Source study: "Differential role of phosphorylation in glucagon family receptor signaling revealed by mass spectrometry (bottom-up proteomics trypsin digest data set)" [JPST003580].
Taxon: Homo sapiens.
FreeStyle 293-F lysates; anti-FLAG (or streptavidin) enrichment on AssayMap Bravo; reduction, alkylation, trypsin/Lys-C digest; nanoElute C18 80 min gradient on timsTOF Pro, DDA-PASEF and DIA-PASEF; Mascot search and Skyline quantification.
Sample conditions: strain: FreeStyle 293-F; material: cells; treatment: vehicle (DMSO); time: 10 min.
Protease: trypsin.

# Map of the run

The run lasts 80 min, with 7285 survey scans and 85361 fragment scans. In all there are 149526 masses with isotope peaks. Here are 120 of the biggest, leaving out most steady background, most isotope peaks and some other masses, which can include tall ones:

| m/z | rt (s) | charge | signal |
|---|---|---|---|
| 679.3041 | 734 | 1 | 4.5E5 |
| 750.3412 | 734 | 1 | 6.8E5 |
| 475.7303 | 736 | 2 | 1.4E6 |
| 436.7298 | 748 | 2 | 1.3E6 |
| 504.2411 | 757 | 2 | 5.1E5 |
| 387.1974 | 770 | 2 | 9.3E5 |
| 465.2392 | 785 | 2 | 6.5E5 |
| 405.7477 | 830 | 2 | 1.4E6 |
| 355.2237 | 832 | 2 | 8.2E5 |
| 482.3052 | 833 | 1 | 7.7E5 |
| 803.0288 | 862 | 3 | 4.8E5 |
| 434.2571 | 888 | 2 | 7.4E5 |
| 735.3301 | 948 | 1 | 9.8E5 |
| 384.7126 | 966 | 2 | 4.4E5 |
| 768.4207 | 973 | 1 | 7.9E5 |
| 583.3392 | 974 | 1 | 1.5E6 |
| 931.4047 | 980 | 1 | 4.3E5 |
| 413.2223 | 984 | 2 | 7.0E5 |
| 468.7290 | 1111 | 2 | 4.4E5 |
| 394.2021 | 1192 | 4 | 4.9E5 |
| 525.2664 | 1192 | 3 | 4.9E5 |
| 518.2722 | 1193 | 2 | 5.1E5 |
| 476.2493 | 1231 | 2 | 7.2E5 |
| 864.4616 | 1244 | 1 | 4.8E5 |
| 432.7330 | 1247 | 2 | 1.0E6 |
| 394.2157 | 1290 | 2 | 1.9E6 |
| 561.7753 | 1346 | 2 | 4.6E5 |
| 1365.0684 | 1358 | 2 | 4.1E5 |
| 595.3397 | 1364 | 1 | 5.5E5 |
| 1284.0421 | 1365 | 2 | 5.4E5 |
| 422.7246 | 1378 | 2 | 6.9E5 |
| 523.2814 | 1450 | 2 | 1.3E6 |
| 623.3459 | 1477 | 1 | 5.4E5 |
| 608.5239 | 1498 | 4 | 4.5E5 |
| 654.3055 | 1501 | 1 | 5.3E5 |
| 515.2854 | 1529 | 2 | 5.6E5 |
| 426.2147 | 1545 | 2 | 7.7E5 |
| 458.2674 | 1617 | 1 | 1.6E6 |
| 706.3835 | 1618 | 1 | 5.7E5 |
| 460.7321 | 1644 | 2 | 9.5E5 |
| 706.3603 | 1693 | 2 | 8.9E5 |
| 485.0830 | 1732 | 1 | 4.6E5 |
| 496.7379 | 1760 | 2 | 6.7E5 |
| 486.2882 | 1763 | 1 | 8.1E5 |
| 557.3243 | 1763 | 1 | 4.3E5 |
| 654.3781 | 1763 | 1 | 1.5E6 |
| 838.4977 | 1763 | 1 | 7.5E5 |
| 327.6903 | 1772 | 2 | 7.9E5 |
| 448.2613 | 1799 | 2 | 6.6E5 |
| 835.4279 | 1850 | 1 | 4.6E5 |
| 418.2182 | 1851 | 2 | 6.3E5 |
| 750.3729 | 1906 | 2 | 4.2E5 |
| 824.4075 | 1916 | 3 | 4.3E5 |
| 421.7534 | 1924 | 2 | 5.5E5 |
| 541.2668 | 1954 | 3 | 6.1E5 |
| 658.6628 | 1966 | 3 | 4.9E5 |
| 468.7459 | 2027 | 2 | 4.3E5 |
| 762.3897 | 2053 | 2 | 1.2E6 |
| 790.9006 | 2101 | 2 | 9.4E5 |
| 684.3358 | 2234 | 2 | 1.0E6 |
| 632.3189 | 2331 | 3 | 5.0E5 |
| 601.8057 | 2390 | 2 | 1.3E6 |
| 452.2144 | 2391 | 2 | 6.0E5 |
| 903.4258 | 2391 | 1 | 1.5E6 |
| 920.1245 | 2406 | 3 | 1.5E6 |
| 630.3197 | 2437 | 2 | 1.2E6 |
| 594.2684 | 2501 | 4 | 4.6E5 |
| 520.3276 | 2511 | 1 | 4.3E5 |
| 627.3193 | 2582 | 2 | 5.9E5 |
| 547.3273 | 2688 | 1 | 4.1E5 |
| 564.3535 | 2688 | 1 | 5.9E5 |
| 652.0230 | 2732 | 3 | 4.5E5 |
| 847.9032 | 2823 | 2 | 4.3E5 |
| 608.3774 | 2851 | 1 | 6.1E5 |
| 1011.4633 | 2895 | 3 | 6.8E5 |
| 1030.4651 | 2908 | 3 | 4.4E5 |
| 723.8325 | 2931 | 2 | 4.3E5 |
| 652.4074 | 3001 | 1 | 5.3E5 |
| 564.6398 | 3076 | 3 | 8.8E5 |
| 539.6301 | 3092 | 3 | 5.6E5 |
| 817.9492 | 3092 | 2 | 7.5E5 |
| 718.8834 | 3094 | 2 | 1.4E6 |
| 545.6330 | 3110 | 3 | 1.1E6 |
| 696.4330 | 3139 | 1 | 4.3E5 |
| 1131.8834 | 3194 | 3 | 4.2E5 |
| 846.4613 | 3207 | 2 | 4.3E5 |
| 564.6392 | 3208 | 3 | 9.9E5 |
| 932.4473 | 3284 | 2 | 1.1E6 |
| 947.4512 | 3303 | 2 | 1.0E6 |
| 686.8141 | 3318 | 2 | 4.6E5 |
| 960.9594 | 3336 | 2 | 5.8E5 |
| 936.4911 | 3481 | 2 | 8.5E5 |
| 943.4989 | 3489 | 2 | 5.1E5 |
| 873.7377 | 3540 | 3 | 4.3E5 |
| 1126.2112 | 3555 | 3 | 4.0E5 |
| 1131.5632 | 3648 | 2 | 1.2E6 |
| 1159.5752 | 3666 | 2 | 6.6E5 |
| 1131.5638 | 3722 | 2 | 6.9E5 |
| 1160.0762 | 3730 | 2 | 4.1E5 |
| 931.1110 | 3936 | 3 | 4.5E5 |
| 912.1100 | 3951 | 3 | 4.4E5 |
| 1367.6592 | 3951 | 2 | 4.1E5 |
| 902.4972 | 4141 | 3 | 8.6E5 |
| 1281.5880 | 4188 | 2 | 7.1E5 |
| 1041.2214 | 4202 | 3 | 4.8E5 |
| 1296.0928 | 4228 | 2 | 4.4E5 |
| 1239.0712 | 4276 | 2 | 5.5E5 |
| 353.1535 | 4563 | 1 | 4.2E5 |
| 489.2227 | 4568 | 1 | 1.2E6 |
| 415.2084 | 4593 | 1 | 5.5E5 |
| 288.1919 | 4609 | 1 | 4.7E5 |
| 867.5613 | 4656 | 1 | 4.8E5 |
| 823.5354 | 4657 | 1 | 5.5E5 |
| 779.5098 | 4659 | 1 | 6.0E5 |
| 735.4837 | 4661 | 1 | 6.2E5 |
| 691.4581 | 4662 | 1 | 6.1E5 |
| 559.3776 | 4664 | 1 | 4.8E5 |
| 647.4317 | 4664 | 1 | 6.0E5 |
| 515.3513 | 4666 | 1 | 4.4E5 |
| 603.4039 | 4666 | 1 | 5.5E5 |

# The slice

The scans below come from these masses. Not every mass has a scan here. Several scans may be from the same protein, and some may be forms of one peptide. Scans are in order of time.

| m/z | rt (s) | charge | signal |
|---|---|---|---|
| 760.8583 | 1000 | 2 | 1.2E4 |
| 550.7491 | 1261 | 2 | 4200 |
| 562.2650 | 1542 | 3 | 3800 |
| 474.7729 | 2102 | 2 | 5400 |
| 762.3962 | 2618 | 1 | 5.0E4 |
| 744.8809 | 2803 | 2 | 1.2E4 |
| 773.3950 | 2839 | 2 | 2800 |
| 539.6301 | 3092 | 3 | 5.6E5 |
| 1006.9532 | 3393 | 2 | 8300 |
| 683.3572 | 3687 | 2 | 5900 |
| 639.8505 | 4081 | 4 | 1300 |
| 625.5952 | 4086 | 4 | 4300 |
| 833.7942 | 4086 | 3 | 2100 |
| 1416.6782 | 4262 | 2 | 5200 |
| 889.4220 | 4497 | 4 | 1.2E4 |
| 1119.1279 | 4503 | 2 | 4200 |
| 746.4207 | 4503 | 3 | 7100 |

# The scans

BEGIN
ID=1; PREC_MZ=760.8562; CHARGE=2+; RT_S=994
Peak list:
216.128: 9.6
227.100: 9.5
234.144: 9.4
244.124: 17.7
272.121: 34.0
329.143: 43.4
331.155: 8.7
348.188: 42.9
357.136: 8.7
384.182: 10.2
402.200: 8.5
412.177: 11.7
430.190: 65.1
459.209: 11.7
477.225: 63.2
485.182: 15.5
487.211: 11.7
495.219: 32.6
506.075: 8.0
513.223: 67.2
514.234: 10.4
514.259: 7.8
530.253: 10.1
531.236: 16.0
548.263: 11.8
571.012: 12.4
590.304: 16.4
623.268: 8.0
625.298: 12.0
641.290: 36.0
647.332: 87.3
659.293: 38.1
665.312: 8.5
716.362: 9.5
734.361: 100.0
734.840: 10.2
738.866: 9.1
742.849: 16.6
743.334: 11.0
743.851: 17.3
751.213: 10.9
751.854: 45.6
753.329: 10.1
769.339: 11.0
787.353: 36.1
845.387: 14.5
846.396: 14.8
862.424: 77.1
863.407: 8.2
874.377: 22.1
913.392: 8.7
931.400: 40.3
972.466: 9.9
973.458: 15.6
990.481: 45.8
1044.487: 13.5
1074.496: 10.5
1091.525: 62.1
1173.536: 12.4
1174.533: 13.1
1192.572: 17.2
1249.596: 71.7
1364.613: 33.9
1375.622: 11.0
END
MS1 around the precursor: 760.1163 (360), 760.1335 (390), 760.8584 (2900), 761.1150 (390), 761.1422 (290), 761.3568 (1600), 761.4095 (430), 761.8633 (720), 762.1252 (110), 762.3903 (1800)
Explained peaks: y2 +SK at 234.144, y3 +N at 348.188, y4 +E at 477.225, y5 +I at 590.304, y6 +G at 647.332, y7 +S at 734.361, y8 +Q at 862.424, y9 +Q at 990.481, y10 +T at 1091.525, y11 +T at 1192.572, y12 +G at 1249.596, y12^2 at 625.298, y13 +D at 1364.613, b2 +[Carbamidomethyl]-VD at 272.121, b3 +G at 329.143, b4 +T at 430.190, b5 +T at 531.236, b6 +Q at 659.293, b7 +Q at 787.353, b8 +S at 874.377, b9 +G at 931.400, b10 +I at 1044.487, b11 +E at 1173.536, y2-18 at 216.128, y3-17 at 331.155, y4-18 at 459.209, y7-18 at 716.362, y8-17 at 845.387, y9-18 at 972.466, y9-17 at 973.458, y10-17 at 1074.496, b4-18 at 412.177, b5-18 at 513.223, b6-18 at 641.290, b7-18 at 769.339, b9-18 at 913.392, a2 at 244.124, precursor-18^2 at 751.854, y8-17 13C at 846.396, b11 13C at 1174.533
Proposed peptide: [Carbamidomethyl]-VDGTTQQSGIENSK [90%]

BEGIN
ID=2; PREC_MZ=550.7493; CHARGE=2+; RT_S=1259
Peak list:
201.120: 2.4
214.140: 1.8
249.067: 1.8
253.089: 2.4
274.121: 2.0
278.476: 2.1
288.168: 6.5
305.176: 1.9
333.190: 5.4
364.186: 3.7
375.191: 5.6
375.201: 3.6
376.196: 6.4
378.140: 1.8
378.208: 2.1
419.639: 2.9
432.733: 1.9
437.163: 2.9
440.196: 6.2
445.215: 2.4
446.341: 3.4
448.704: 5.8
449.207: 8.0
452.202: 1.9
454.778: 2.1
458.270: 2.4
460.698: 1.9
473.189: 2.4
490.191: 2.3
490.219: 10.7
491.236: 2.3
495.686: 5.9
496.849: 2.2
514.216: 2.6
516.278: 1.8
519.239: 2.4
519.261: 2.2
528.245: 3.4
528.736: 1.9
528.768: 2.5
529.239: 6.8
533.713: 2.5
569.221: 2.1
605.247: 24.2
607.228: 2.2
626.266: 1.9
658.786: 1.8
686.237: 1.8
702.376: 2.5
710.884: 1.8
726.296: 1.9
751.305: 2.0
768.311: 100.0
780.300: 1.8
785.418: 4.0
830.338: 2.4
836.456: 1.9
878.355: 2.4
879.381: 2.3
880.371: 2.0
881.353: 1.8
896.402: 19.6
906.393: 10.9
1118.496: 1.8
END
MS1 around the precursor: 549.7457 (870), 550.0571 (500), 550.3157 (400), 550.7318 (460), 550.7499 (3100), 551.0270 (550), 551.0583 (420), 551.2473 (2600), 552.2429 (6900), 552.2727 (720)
Explained peaks: y3 +AER at 375.201, y4 +D at 490.219, y5 +D at 605.247, y6 +Y at 768.311, y7 +K at 896.402, y7^2 at 448.704, b2 +[Carbamidomethyl]-FK at 333.190, b5 +YDD at 726.296, y4-17 at 473.189, y7-17 at 879.381, y7-17^2 at 440.196, b6-17 at 780.300
Proposed peptide: [Carbamidomethyl]-FKYDDAER [85%]
Source protein: Elongation factor 1-delta (EEF1D, P29692)

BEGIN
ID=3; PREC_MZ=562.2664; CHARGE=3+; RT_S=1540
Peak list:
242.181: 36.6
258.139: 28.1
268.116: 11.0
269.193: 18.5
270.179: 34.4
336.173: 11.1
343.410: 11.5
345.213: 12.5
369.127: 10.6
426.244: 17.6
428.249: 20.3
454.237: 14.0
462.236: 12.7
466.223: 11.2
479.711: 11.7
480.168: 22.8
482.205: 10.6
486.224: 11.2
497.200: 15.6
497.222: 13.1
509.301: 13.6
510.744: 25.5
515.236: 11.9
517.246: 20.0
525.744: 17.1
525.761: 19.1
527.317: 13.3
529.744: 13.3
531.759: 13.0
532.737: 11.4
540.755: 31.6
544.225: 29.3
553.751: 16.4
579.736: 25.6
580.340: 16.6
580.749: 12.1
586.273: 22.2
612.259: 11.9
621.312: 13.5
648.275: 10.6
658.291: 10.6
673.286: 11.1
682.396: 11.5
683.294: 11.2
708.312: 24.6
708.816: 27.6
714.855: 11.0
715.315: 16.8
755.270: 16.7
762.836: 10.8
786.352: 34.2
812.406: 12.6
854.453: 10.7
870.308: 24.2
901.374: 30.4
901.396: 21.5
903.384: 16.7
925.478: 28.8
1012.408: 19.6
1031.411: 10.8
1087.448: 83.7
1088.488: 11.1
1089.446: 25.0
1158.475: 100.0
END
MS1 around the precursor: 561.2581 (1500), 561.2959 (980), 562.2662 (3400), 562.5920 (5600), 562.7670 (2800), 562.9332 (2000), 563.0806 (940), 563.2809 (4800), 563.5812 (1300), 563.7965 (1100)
Explained peaks: y4 at 426.244, y5 +C[Carbamidomethyl] at 586.273, y6 +E at 715.315, y7 +A at 786.352, y8 +D at 901.374, y10 +GE at 1087.448, y10^2 at 544.225, y11 +A at 1158.475, y14^2 +TGV at 708.312, b2 +[Carbamidomethyl]-VL at 270.179, b4 +TG at 428.249, b5 +V at 527.317, y9-18 at 1012.408, b5-18 at 509.301, b6-18 at 580.340, y14^2 13C at 708.816
Proposed peptide: [Carbamidomethyl]-VLTGVAGEDAEC[Carbamidomethyl]HAAK [60%]
Source protein: Importin-7 (IPO7, O95373), if the peptide is right

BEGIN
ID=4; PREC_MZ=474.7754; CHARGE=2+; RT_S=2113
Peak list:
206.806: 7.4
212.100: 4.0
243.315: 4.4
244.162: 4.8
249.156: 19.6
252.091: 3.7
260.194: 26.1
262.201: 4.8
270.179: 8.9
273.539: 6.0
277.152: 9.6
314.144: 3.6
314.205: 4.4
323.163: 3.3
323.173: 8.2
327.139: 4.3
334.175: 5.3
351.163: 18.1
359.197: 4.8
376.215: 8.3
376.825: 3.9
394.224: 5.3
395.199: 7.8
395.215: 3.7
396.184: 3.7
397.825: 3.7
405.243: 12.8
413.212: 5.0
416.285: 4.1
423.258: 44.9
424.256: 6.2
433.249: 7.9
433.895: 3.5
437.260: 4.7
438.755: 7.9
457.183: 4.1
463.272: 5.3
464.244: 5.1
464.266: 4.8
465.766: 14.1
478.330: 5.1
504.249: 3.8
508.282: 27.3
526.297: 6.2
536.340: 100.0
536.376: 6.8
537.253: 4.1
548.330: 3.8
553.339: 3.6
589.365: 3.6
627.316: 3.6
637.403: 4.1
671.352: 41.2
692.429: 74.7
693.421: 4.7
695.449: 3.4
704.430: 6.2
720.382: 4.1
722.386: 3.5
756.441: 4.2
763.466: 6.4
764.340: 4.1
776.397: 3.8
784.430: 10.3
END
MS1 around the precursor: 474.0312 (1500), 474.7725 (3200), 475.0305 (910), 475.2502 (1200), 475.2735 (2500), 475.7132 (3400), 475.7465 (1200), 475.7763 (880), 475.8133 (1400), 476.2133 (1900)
Explained peaks: y2 +LK at 260.194, y3 +Y at 423.258, y4 +I at 536.340, y6 +GV at 692.429, y7 +A at 763.466, b3 +[Carbamidomethyl]-QAG at 314.144, b4 +V at 413.212, b5 +I at 526.297, b4-18 at 395.199, b4-17 at 396.184, b5-18 at 508.282, b6-18 at 671.352, b7-18 at 784.430, precursor-18^2 at 465.766, int. IY-28 at 249.156, int. GVI at 270.179, int. IY at 277.152
Proposed peptide: [Carbamidomethyl]-QAGVIYLK [85%]
Source protein: Importin-7 (IPO7, O95373)

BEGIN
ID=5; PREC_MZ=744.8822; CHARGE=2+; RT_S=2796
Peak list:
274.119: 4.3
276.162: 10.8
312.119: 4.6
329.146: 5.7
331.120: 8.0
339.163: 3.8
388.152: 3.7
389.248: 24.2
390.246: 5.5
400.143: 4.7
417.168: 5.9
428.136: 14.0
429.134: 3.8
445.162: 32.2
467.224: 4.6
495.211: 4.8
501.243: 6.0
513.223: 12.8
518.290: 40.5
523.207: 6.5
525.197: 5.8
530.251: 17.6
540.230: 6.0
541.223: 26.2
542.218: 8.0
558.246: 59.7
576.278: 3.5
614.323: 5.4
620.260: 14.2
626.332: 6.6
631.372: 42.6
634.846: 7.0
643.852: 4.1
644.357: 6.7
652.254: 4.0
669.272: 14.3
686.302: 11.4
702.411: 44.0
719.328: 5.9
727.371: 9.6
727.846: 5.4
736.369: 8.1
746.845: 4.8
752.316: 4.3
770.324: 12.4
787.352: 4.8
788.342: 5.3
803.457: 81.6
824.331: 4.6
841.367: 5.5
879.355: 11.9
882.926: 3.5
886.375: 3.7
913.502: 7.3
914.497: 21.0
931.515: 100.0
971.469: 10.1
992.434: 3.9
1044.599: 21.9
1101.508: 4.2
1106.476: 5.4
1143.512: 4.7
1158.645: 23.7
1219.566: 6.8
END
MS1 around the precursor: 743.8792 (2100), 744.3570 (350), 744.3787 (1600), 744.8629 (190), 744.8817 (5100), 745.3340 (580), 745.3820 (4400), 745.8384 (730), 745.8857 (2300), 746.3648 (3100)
Explained peaks: y2 +TR at 276.162, y3 +L at 389.248, y4 +E at 518.290, y5 +L at 631.372, y6 +A at 702.411, y7 +T at 803.457, y8 +Q at 931.515, y9 +L at 1044.599, y10 +N at 1158.645, y11^2 +Q at 643.852, b3 +SDQ at 331.120, b4 +N at 445.162, b5 +L at 558.246, b6 +Q at 686.302, b7 +T at 787.352, b9 +AL at 971.469, y8-18 at 913.502, y8-17 at 914.497, y11-18^2 at 634.846, b4-17 at 428.136, b5-17 at 541.223, b6-17 at 669.272, b7-17 at 770.324, b8-17 at 841.367, a4 at 417.168, a5 at 530.251, precursor-17^2 at 736.369
Proposed peptide: SDQNLQTALELTR [99%]
Source protein: Importin-7 (IPO7, O95373)

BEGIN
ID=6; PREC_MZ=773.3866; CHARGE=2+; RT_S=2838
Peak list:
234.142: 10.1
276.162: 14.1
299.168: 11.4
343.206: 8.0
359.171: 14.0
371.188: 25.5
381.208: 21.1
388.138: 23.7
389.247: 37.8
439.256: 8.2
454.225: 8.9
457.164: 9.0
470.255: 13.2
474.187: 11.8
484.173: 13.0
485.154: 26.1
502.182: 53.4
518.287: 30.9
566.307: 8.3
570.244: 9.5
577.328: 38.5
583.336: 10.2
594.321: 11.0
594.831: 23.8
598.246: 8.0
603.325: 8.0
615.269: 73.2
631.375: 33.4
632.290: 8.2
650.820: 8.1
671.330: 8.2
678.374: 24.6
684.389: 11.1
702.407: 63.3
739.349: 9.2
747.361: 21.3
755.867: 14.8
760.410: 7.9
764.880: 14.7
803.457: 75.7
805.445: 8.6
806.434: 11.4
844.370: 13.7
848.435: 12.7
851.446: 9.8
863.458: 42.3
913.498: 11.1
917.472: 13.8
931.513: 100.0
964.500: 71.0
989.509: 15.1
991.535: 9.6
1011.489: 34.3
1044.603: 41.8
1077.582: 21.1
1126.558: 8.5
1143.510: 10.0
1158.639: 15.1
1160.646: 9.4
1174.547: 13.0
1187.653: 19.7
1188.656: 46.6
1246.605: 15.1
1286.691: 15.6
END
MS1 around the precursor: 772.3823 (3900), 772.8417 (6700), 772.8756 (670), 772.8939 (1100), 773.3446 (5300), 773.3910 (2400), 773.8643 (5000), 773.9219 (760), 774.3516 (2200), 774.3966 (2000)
Relative to scan 5, the neutral mass is about 57.01 Da heavier. The peaks in common include that scan's y3, y4, y5, y6, y7, y8, y9 and y10. Moved by the same mass: that scan's b3 to 388.138, b4 to 502.182, b5 to 615.269, b7 to 844.370.
Explained peaks: y2 +TR at 276.162, y3 +L at 389.247, y4 +E at 518.287, y5 +L at 631.375, y6 +A at 702.407, y7 +T at 803.457, y8 +Q at 931.513, y9 +L at 1044.603, y10 +N at 1158.639, y11 +Q at 1286.691, b3 +[Carbamidomethyl]-SDQ at 388.138, b4 +N at 502.182, b5 +L at 615.269, b7 +QT at 844.370, y6-18 at 684.389, y8-18 at 913.498, b4-18 at 484.173, b4-17 at 485.154, b5-17 at 598.246, a4 at 474.187, precursor-17^2 at 764.880
Proposed peptide: [Carbamidomethyl]-SDQNLQTALELTR [65%]; SD[Carbamidomethyl]QNLQTALELTR [5%]
Source protein: Importin-7 (IPO7, O95373), if the peptide is right

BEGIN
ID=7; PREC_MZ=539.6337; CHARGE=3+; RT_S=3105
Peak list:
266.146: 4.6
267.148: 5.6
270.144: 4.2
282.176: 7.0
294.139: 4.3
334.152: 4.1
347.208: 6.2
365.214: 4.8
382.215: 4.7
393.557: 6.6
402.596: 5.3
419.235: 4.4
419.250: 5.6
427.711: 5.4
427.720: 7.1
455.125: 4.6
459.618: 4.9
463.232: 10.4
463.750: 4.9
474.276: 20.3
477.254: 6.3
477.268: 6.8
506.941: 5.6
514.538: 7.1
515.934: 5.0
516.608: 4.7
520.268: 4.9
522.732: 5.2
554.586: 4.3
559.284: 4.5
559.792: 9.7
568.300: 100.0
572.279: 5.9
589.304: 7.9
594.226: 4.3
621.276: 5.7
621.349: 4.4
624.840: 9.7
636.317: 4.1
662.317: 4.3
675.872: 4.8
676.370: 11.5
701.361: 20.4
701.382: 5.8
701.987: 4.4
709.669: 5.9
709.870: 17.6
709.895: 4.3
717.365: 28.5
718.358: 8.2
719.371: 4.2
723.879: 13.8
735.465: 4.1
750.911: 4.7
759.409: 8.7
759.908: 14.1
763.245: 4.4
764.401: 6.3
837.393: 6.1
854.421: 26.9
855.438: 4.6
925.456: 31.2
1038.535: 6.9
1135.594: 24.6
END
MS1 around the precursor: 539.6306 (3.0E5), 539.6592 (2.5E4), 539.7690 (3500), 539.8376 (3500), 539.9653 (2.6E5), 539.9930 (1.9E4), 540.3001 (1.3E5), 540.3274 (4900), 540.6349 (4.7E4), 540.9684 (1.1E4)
Explained peaks: none made
Proposed peptide: unknown

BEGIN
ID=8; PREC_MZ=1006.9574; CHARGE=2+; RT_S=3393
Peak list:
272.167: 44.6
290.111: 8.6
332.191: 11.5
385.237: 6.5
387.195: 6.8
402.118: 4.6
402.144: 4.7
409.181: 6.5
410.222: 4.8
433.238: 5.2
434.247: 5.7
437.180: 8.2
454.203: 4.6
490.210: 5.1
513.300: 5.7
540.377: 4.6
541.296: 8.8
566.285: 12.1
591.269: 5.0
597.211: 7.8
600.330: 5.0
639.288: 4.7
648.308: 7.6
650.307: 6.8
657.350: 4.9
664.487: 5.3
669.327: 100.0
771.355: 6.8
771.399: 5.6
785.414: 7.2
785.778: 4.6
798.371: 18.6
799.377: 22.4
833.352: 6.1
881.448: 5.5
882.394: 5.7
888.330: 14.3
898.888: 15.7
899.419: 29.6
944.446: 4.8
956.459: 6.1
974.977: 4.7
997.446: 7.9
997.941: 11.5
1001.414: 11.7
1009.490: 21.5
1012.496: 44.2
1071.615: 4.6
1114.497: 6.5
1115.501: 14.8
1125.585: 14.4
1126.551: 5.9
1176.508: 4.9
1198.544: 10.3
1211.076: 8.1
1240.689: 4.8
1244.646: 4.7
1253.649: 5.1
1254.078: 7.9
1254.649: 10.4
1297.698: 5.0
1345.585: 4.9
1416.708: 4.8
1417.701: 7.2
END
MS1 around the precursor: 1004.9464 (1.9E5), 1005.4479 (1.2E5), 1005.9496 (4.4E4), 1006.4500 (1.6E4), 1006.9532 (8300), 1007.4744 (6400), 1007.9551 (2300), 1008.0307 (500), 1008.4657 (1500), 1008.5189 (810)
Explained peaks: y2 +PR at 272.167, y3 +D at 387.195, y6 +PNA at 669.327, y7 +E at 798.371, y8 +T at 899.419, y9 +L at 1012.496, y10 +I at 1125.585, y11 +Q at 1253.649, y12 +Y at 1416.708, b3 +TMG at 290.111, b4 +F at 437.180, b5 +C[Carbamidomethyl] at 597.211, b7 +YQ at 888.330, b8 +I at 1001.414, b9 +L at 1114.497, y8-17 at 882.394, precursor-18^2 at 997.941, y12 13C at 1417.701
Proposed peptide: TMGFC[Carbamidomethyl]YQILTEPNADPR [99%]
Source protein: Importin-7 (IPO7, O95373)

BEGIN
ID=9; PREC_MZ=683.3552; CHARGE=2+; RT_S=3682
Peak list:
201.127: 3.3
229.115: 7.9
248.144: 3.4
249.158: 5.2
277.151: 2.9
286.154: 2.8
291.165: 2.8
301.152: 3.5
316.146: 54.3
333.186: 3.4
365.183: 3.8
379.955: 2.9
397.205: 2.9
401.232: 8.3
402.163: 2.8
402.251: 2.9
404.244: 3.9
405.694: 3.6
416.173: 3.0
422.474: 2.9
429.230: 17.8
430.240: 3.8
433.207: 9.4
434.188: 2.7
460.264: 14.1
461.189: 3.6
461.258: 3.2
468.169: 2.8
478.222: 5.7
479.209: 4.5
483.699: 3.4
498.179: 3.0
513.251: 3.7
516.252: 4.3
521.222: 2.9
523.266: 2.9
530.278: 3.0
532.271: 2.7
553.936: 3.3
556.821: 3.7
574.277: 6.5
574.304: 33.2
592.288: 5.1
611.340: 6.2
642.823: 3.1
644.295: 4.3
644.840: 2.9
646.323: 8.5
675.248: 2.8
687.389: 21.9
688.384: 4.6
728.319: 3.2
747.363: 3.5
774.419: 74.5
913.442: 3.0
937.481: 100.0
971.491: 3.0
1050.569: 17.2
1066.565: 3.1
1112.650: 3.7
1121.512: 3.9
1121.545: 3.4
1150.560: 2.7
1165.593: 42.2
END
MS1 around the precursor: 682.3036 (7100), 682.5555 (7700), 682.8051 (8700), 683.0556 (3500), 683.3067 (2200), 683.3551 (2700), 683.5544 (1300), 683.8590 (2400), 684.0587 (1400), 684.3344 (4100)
Explained peaks: none made
Proposed peptide: no peptide assigned

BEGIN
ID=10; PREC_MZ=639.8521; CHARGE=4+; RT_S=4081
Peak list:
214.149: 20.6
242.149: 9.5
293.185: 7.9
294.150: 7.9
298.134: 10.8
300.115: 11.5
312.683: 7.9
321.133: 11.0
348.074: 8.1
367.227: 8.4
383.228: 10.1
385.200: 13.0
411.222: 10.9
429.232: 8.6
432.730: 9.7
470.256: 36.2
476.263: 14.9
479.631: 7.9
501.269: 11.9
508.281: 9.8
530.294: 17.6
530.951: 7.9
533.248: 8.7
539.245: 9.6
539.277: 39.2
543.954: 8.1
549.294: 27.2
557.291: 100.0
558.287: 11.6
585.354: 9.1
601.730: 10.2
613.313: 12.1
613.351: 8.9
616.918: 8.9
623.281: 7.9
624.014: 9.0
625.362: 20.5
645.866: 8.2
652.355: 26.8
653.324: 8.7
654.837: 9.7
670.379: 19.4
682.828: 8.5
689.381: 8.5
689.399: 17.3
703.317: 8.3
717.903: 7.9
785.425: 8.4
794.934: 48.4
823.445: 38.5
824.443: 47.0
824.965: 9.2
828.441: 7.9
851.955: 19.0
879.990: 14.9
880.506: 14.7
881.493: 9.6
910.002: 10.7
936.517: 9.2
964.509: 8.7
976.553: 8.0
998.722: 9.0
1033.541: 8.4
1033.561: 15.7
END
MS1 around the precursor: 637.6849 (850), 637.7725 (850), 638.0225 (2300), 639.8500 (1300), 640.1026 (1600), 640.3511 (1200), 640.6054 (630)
Explained peaks: y4 at 476.263, y8 at 976.553, y14^2 at 794.934, y14^3 at 530.294, y15^2 +G at 823.445, y15^3 at 549.294, y16^2 +L at 879.990, b2 +[Carbamidomethyl]-AL at 242.149, b4 +LD at 470.256, b5 +S at 557.291, b6 +L at 670.379, b5-18 at 539.277, b6-18 at 652.355, int. PDS at 300.115, int. LLDS at 429.232, int. PDSLTV at 613.313
Proposed peptide: [Carbamidomethyl]-ALLDSLQLGPDSLTVHLIHEVTK [40%]
Source protein: Neutral alpha-glucosidase AB (GANAB, Q14697), if the peptide is right

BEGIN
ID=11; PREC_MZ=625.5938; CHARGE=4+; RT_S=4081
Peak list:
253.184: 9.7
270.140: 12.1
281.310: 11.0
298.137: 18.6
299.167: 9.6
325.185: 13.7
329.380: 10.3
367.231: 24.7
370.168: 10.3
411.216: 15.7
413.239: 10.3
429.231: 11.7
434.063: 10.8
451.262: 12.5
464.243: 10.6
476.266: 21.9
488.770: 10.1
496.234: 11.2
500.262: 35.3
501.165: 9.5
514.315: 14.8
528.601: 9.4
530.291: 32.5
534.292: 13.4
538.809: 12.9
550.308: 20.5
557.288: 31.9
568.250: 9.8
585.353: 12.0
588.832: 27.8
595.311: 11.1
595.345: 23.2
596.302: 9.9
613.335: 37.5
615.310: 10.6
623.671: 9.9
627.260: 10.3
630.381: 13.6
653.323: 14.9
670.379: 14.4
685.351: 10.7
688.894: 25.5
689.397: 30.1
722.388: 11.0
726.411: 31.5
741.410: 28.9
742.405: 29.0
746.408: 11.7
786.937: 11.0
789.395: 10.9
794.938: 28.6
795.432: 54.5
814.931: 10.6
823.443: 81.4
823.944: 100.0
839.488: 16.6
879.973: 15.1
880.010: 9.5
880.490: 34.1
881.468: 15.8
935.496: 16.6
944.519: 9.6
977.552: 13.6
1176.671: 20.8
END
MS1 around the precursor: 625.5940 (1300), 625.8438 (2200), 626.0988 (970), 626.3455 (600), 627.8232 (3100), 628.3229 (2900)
Explained peaks: y4 at 476.266, y5 +H at 613.335, y6 +I at 726.411, y7 +L at 839.488, y8^2 +H at 488.770, y10 +TV at 1176.671, y10^2 at 588.832, y12^2 +SL at 688.894, y13^2 +D at 746.408, y14^2 +P at 794.938, y14^3 at 530.291, y15^2 +G at 823.443, y16^2 +L at 879.973, b4 at 413.239, b5 +S at 500.262, b7 +LQ at 741.410, y5-18 at 595.311, y5-17 at 596.302, y15-17^2 at 814.931, y17-17^2 at 935.496, b6-18 at 595.345, int. LLDS at 429.231, int. LTVH at 451.262, y12^2 13C at 689.397, y15^2 13C at 823.944
Proposed peptide: ALLDSLQLGPDSLTVHLIHEVTK [99%]
Source protein: Neutral alpha-glucosidase AB (GANAB, Q14697)

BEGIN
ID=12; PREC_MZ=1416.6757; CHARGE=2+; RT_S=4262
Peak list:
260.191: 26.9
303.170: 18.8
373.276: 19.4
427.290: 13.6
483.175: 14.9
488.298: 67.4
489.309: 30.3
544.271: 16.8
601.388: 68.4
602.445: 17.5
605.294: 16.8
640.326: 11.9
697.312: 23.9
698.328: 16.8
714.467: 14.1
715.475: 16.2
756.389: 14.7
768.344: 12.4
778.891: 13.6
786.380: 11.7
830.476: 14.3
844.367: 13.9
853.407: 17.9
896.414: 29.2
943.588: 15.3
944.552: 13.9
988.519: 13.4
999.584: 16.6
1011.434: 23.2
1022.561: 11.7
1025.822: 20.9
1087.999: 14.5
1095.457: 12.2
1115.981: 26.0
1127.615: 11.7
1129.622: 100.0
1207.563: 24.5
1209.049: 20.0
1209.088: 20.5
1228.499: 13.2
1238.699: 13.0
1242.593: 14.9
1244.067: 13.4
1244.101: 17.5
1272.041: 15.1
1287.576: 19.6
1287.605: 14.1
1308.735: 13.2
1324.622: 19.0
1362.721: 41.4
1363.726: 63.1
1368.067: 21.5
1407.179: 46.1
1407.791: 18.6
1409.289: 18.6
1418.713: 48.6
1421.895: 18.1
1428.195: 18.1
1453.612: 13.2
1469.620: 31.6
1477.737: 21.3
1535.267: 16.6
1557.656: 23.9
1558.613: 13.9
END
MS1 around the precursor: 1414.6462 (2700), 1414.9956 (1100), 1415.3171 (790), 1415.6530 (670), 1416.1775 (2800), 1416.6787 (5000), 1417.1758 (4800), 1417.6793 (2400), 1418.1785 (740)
Explained peaks: y2 +IK at 260.191, y3 +I at 373.276, y4 +D at 488.298, y5 +I at 601.388, y6 +I at 714.467, y12 at 1362.721, y22^2 at 1242.593, b6 at 697.312, b7 +A at 768.344, b8 +Q at 896.414, b9 +D at 1011.434, b13 at 1469.620, b10-17 at 1095.457, precursor-18^2 at 1407.179, y6 13C at 715.475, y12 13C at 1363.726
Proposed peptide: ALYAYDAQDTDELSFNANDIIDIIK picked at isotope +1 [80%]
Source protein: Unconventional myosin-Ie (MYO1E, Q12965), if the peptide is right

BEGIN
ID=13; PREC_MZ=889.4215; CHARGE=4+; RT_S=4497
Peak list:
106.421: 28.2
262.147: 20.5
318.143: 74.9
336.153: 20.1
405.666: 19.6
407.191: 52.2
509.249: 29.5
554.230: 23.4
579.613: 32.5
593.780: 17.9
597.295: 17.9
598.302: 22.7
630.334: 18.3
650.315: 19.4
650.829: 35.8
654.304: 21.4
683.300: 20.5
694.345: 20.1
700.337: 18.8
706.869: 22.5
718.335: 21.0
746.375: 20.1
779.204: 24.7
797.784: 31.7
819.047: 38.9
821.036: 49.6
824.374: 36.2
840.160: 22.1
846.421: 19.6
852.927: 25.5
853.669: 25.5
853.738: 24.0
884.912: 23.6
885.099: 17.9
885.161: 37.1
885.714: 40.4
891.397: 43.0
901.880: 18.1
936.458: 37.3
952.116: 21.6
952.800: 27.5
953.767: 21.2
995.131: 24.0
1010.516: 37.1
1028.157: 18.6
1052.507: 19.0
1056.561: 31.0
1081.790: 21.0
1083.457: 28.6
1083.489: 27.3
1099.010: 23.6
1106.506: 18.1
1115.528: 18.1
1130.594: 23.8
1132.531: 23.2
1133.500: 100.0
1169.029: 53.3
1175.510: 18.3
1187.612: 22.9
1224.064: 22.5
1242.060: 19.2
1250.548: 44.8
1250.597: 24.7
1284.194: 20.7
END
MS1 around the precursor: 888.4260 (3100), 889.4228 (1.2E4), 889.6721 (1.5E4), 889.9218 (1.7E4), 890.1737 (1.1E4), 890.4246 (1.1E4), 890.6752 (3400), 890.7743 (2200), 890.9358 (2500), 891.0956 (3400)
Explained peaks: none made
Proposed peptide: none found

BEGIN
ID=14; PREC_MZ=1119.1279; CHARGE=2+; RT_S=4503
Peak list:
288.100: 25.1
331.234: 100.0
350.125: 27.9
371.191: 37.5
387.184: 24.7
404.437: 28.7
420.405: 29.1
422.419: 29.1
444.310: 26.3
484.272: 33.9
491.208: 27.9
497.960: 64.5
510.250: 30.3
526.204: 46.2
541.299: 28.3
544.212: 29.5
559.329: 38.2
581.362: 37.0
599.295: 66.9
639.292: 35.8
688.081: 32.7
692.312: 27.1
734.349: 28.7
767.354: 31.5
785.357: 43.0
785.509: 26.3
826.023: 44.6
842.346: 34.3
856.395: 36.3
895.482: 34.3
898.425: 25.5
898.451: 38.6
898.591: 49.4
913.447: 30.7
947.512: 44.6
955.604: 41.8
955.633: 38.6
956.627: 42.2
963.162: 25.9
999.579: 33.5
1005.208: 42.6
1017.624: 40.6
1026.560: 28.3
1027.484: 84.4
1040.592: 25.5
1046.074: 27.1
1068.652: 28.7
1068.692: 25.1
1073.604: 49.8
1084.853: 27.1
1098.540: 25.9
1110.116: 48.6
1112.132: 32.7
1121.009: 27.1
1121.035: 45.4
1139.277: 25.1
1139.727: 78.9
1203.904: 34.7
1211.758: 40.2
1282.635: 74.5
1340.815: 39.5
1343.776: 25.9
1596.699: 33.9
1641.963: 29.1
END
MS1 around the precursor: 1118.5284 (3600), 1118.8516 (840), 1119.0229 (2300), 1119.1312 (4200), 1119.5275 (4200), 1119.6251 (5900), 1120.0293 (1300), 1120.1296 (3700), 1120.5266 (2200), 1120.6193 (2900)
Explained peaks: y3 +LAK at 331.234, y4 +I at 444.310, y7 +LDI at 785.509, y8 +L at 898.591, y9 +G at 955.633, y10 +L at 1068.692, y11 +A at 1139.727, b3 +LQE at 371.191, b4 +L at 484.272, b5 +D at 599.295, b7 +GE at 785.357, b8 +L at 898.451, b9 +E at 1027.484, b10 +A at 1098.540, b12 +AL at 1282.635, b6-17 at 639.292, b7-18 at 767.354, precursor-18^2 at 1110.116
Proposed peptide: LQELDGELEAALGLLDIILAK [99%]
Source protein: Stalled ribosome sensor GCN1 (GCN1, Q92616)

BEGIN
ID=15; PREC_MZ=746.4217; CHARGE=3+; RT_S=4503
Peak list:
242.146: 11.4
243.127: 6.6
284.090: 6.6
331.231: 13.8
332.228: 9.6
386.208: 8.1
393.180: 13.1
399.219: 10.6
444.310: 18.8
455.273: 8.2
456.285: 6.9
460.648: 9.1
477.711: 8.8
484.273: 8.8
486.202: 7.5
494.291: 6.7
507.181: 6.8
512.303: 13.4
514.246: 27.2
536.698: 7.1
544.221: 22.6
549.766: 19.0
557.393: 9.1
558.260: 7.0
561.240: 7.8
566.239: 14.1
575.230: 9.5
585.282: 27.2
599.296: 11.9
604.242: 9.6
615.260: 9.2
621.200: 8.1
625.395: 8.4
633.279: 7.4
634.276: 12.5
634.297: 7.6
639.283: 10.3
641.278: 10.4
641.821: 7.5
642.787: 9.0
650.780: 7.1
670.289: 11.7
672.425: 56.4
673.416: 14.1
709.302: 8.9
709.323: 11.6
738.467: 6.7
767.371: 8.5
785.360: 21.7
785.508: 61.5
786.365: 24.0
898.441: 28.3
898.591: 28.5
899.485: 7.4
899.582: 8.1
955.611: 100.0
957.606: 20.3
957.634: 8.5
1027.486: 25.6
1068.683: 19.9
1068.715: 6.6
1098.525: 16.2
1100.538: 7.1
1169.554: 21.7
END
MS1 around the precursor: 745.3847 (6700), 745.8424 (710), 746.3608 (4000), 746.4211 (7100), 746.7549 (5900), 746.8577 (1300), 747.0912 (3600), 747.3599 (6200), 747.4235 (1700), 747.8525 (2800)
Same neutral mass as scan 14, at another charge and at about the same time. Recurring here: scan 14's b9, b10, y3, y4, y7, y8, y9 and y10.
Explained peaks: y3 +LAK at 331.231, y4 +I at 444.310, y5 +I at 557.393, y6 +D at 672.425, y7 +L at 785.508, y8 +L at 898.591, y9 +G at 955.611, y10 +L at 1068.683, b2 +LQ at 242.146, b4 +EL at 484.273, b5 +D at 599.296, b7 +GE at 785.360, b8 +L at 898.441, b9 +E at 1027.486, b10 +A at 1098.525, b11 +A at 1169.554, int. GLLD at 399.219
Proposed peptide: LQELDGELEAALGLLDIILAK [99%]
Source protein: Stalled ribosome sensor GCN1 (GCN1, Q92616)

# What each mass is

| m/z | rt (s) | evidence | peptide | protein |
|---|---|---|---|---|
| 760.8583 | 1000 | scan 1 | [Carbamidomethyl]-VDGTTQQSGIENSK | - |
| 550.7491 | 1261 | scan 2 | [Carbamidomethyl]-FKYDDAER | EEF1D |
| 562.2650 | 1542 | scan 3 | [Carbamidomethyl]-VLTGVAGEDAEC[Carbamidomethyl]HAAK (uncertain) | IPO7, if the peptide is right |
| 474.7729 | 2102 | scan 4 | [Carbamidomethyl]-QAGVIYLK | IPO7 |
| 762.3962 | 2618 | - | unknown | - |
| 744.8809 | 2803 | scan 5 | SDQNLQTALELTR | IPO7 |
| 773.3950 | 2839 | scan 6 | [Carbamidomethyl]-SDQNLQTALELTR (uncertain) | IPO7, if the peptide is right |
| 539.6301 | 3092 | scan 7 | unknown | - |
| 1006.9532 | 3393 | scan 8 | TMGFC[Carbamidomethyl]YQILTEPNADPR | IPO7 |
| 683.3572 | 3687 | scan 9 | unknown | - |
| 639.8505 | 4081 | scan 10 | [Carbamidomethyl]-ALLDSLQLGPDSLTVHLIHEVTK (only a guess) | GANAB, if the peptide is right |
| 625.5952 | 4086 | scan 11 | ALLDSLQLGPDSLTVHLIHEVTK | GANAB |
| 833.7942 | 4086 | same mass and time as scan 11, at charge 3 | ALLDSLQLGPDSLTVHLIHEVTK | GANAB |
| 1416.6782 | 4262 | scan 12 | ALYAYDAQDTDELSFNANDIIDIIK picked at isotope +1 (uncertain) | MYO1E, if the peptide is right |
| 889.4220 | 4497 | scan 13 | unknown | - |
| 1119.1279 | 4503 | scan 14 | LQELDGELEAALGLLDIILAK | GCN1 |
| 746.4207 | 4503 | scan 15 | LQELDGELEAALGLLDIILAK | GCN1 |

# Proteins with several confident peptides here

- Scans 4, 5 and 8: 3 peptides of Importin-7 (IPO7, O95373). These scans cover residues 54-61, 411-427 and 490-502 of its 1038 residues. Scans 3 and 6 may belong here too.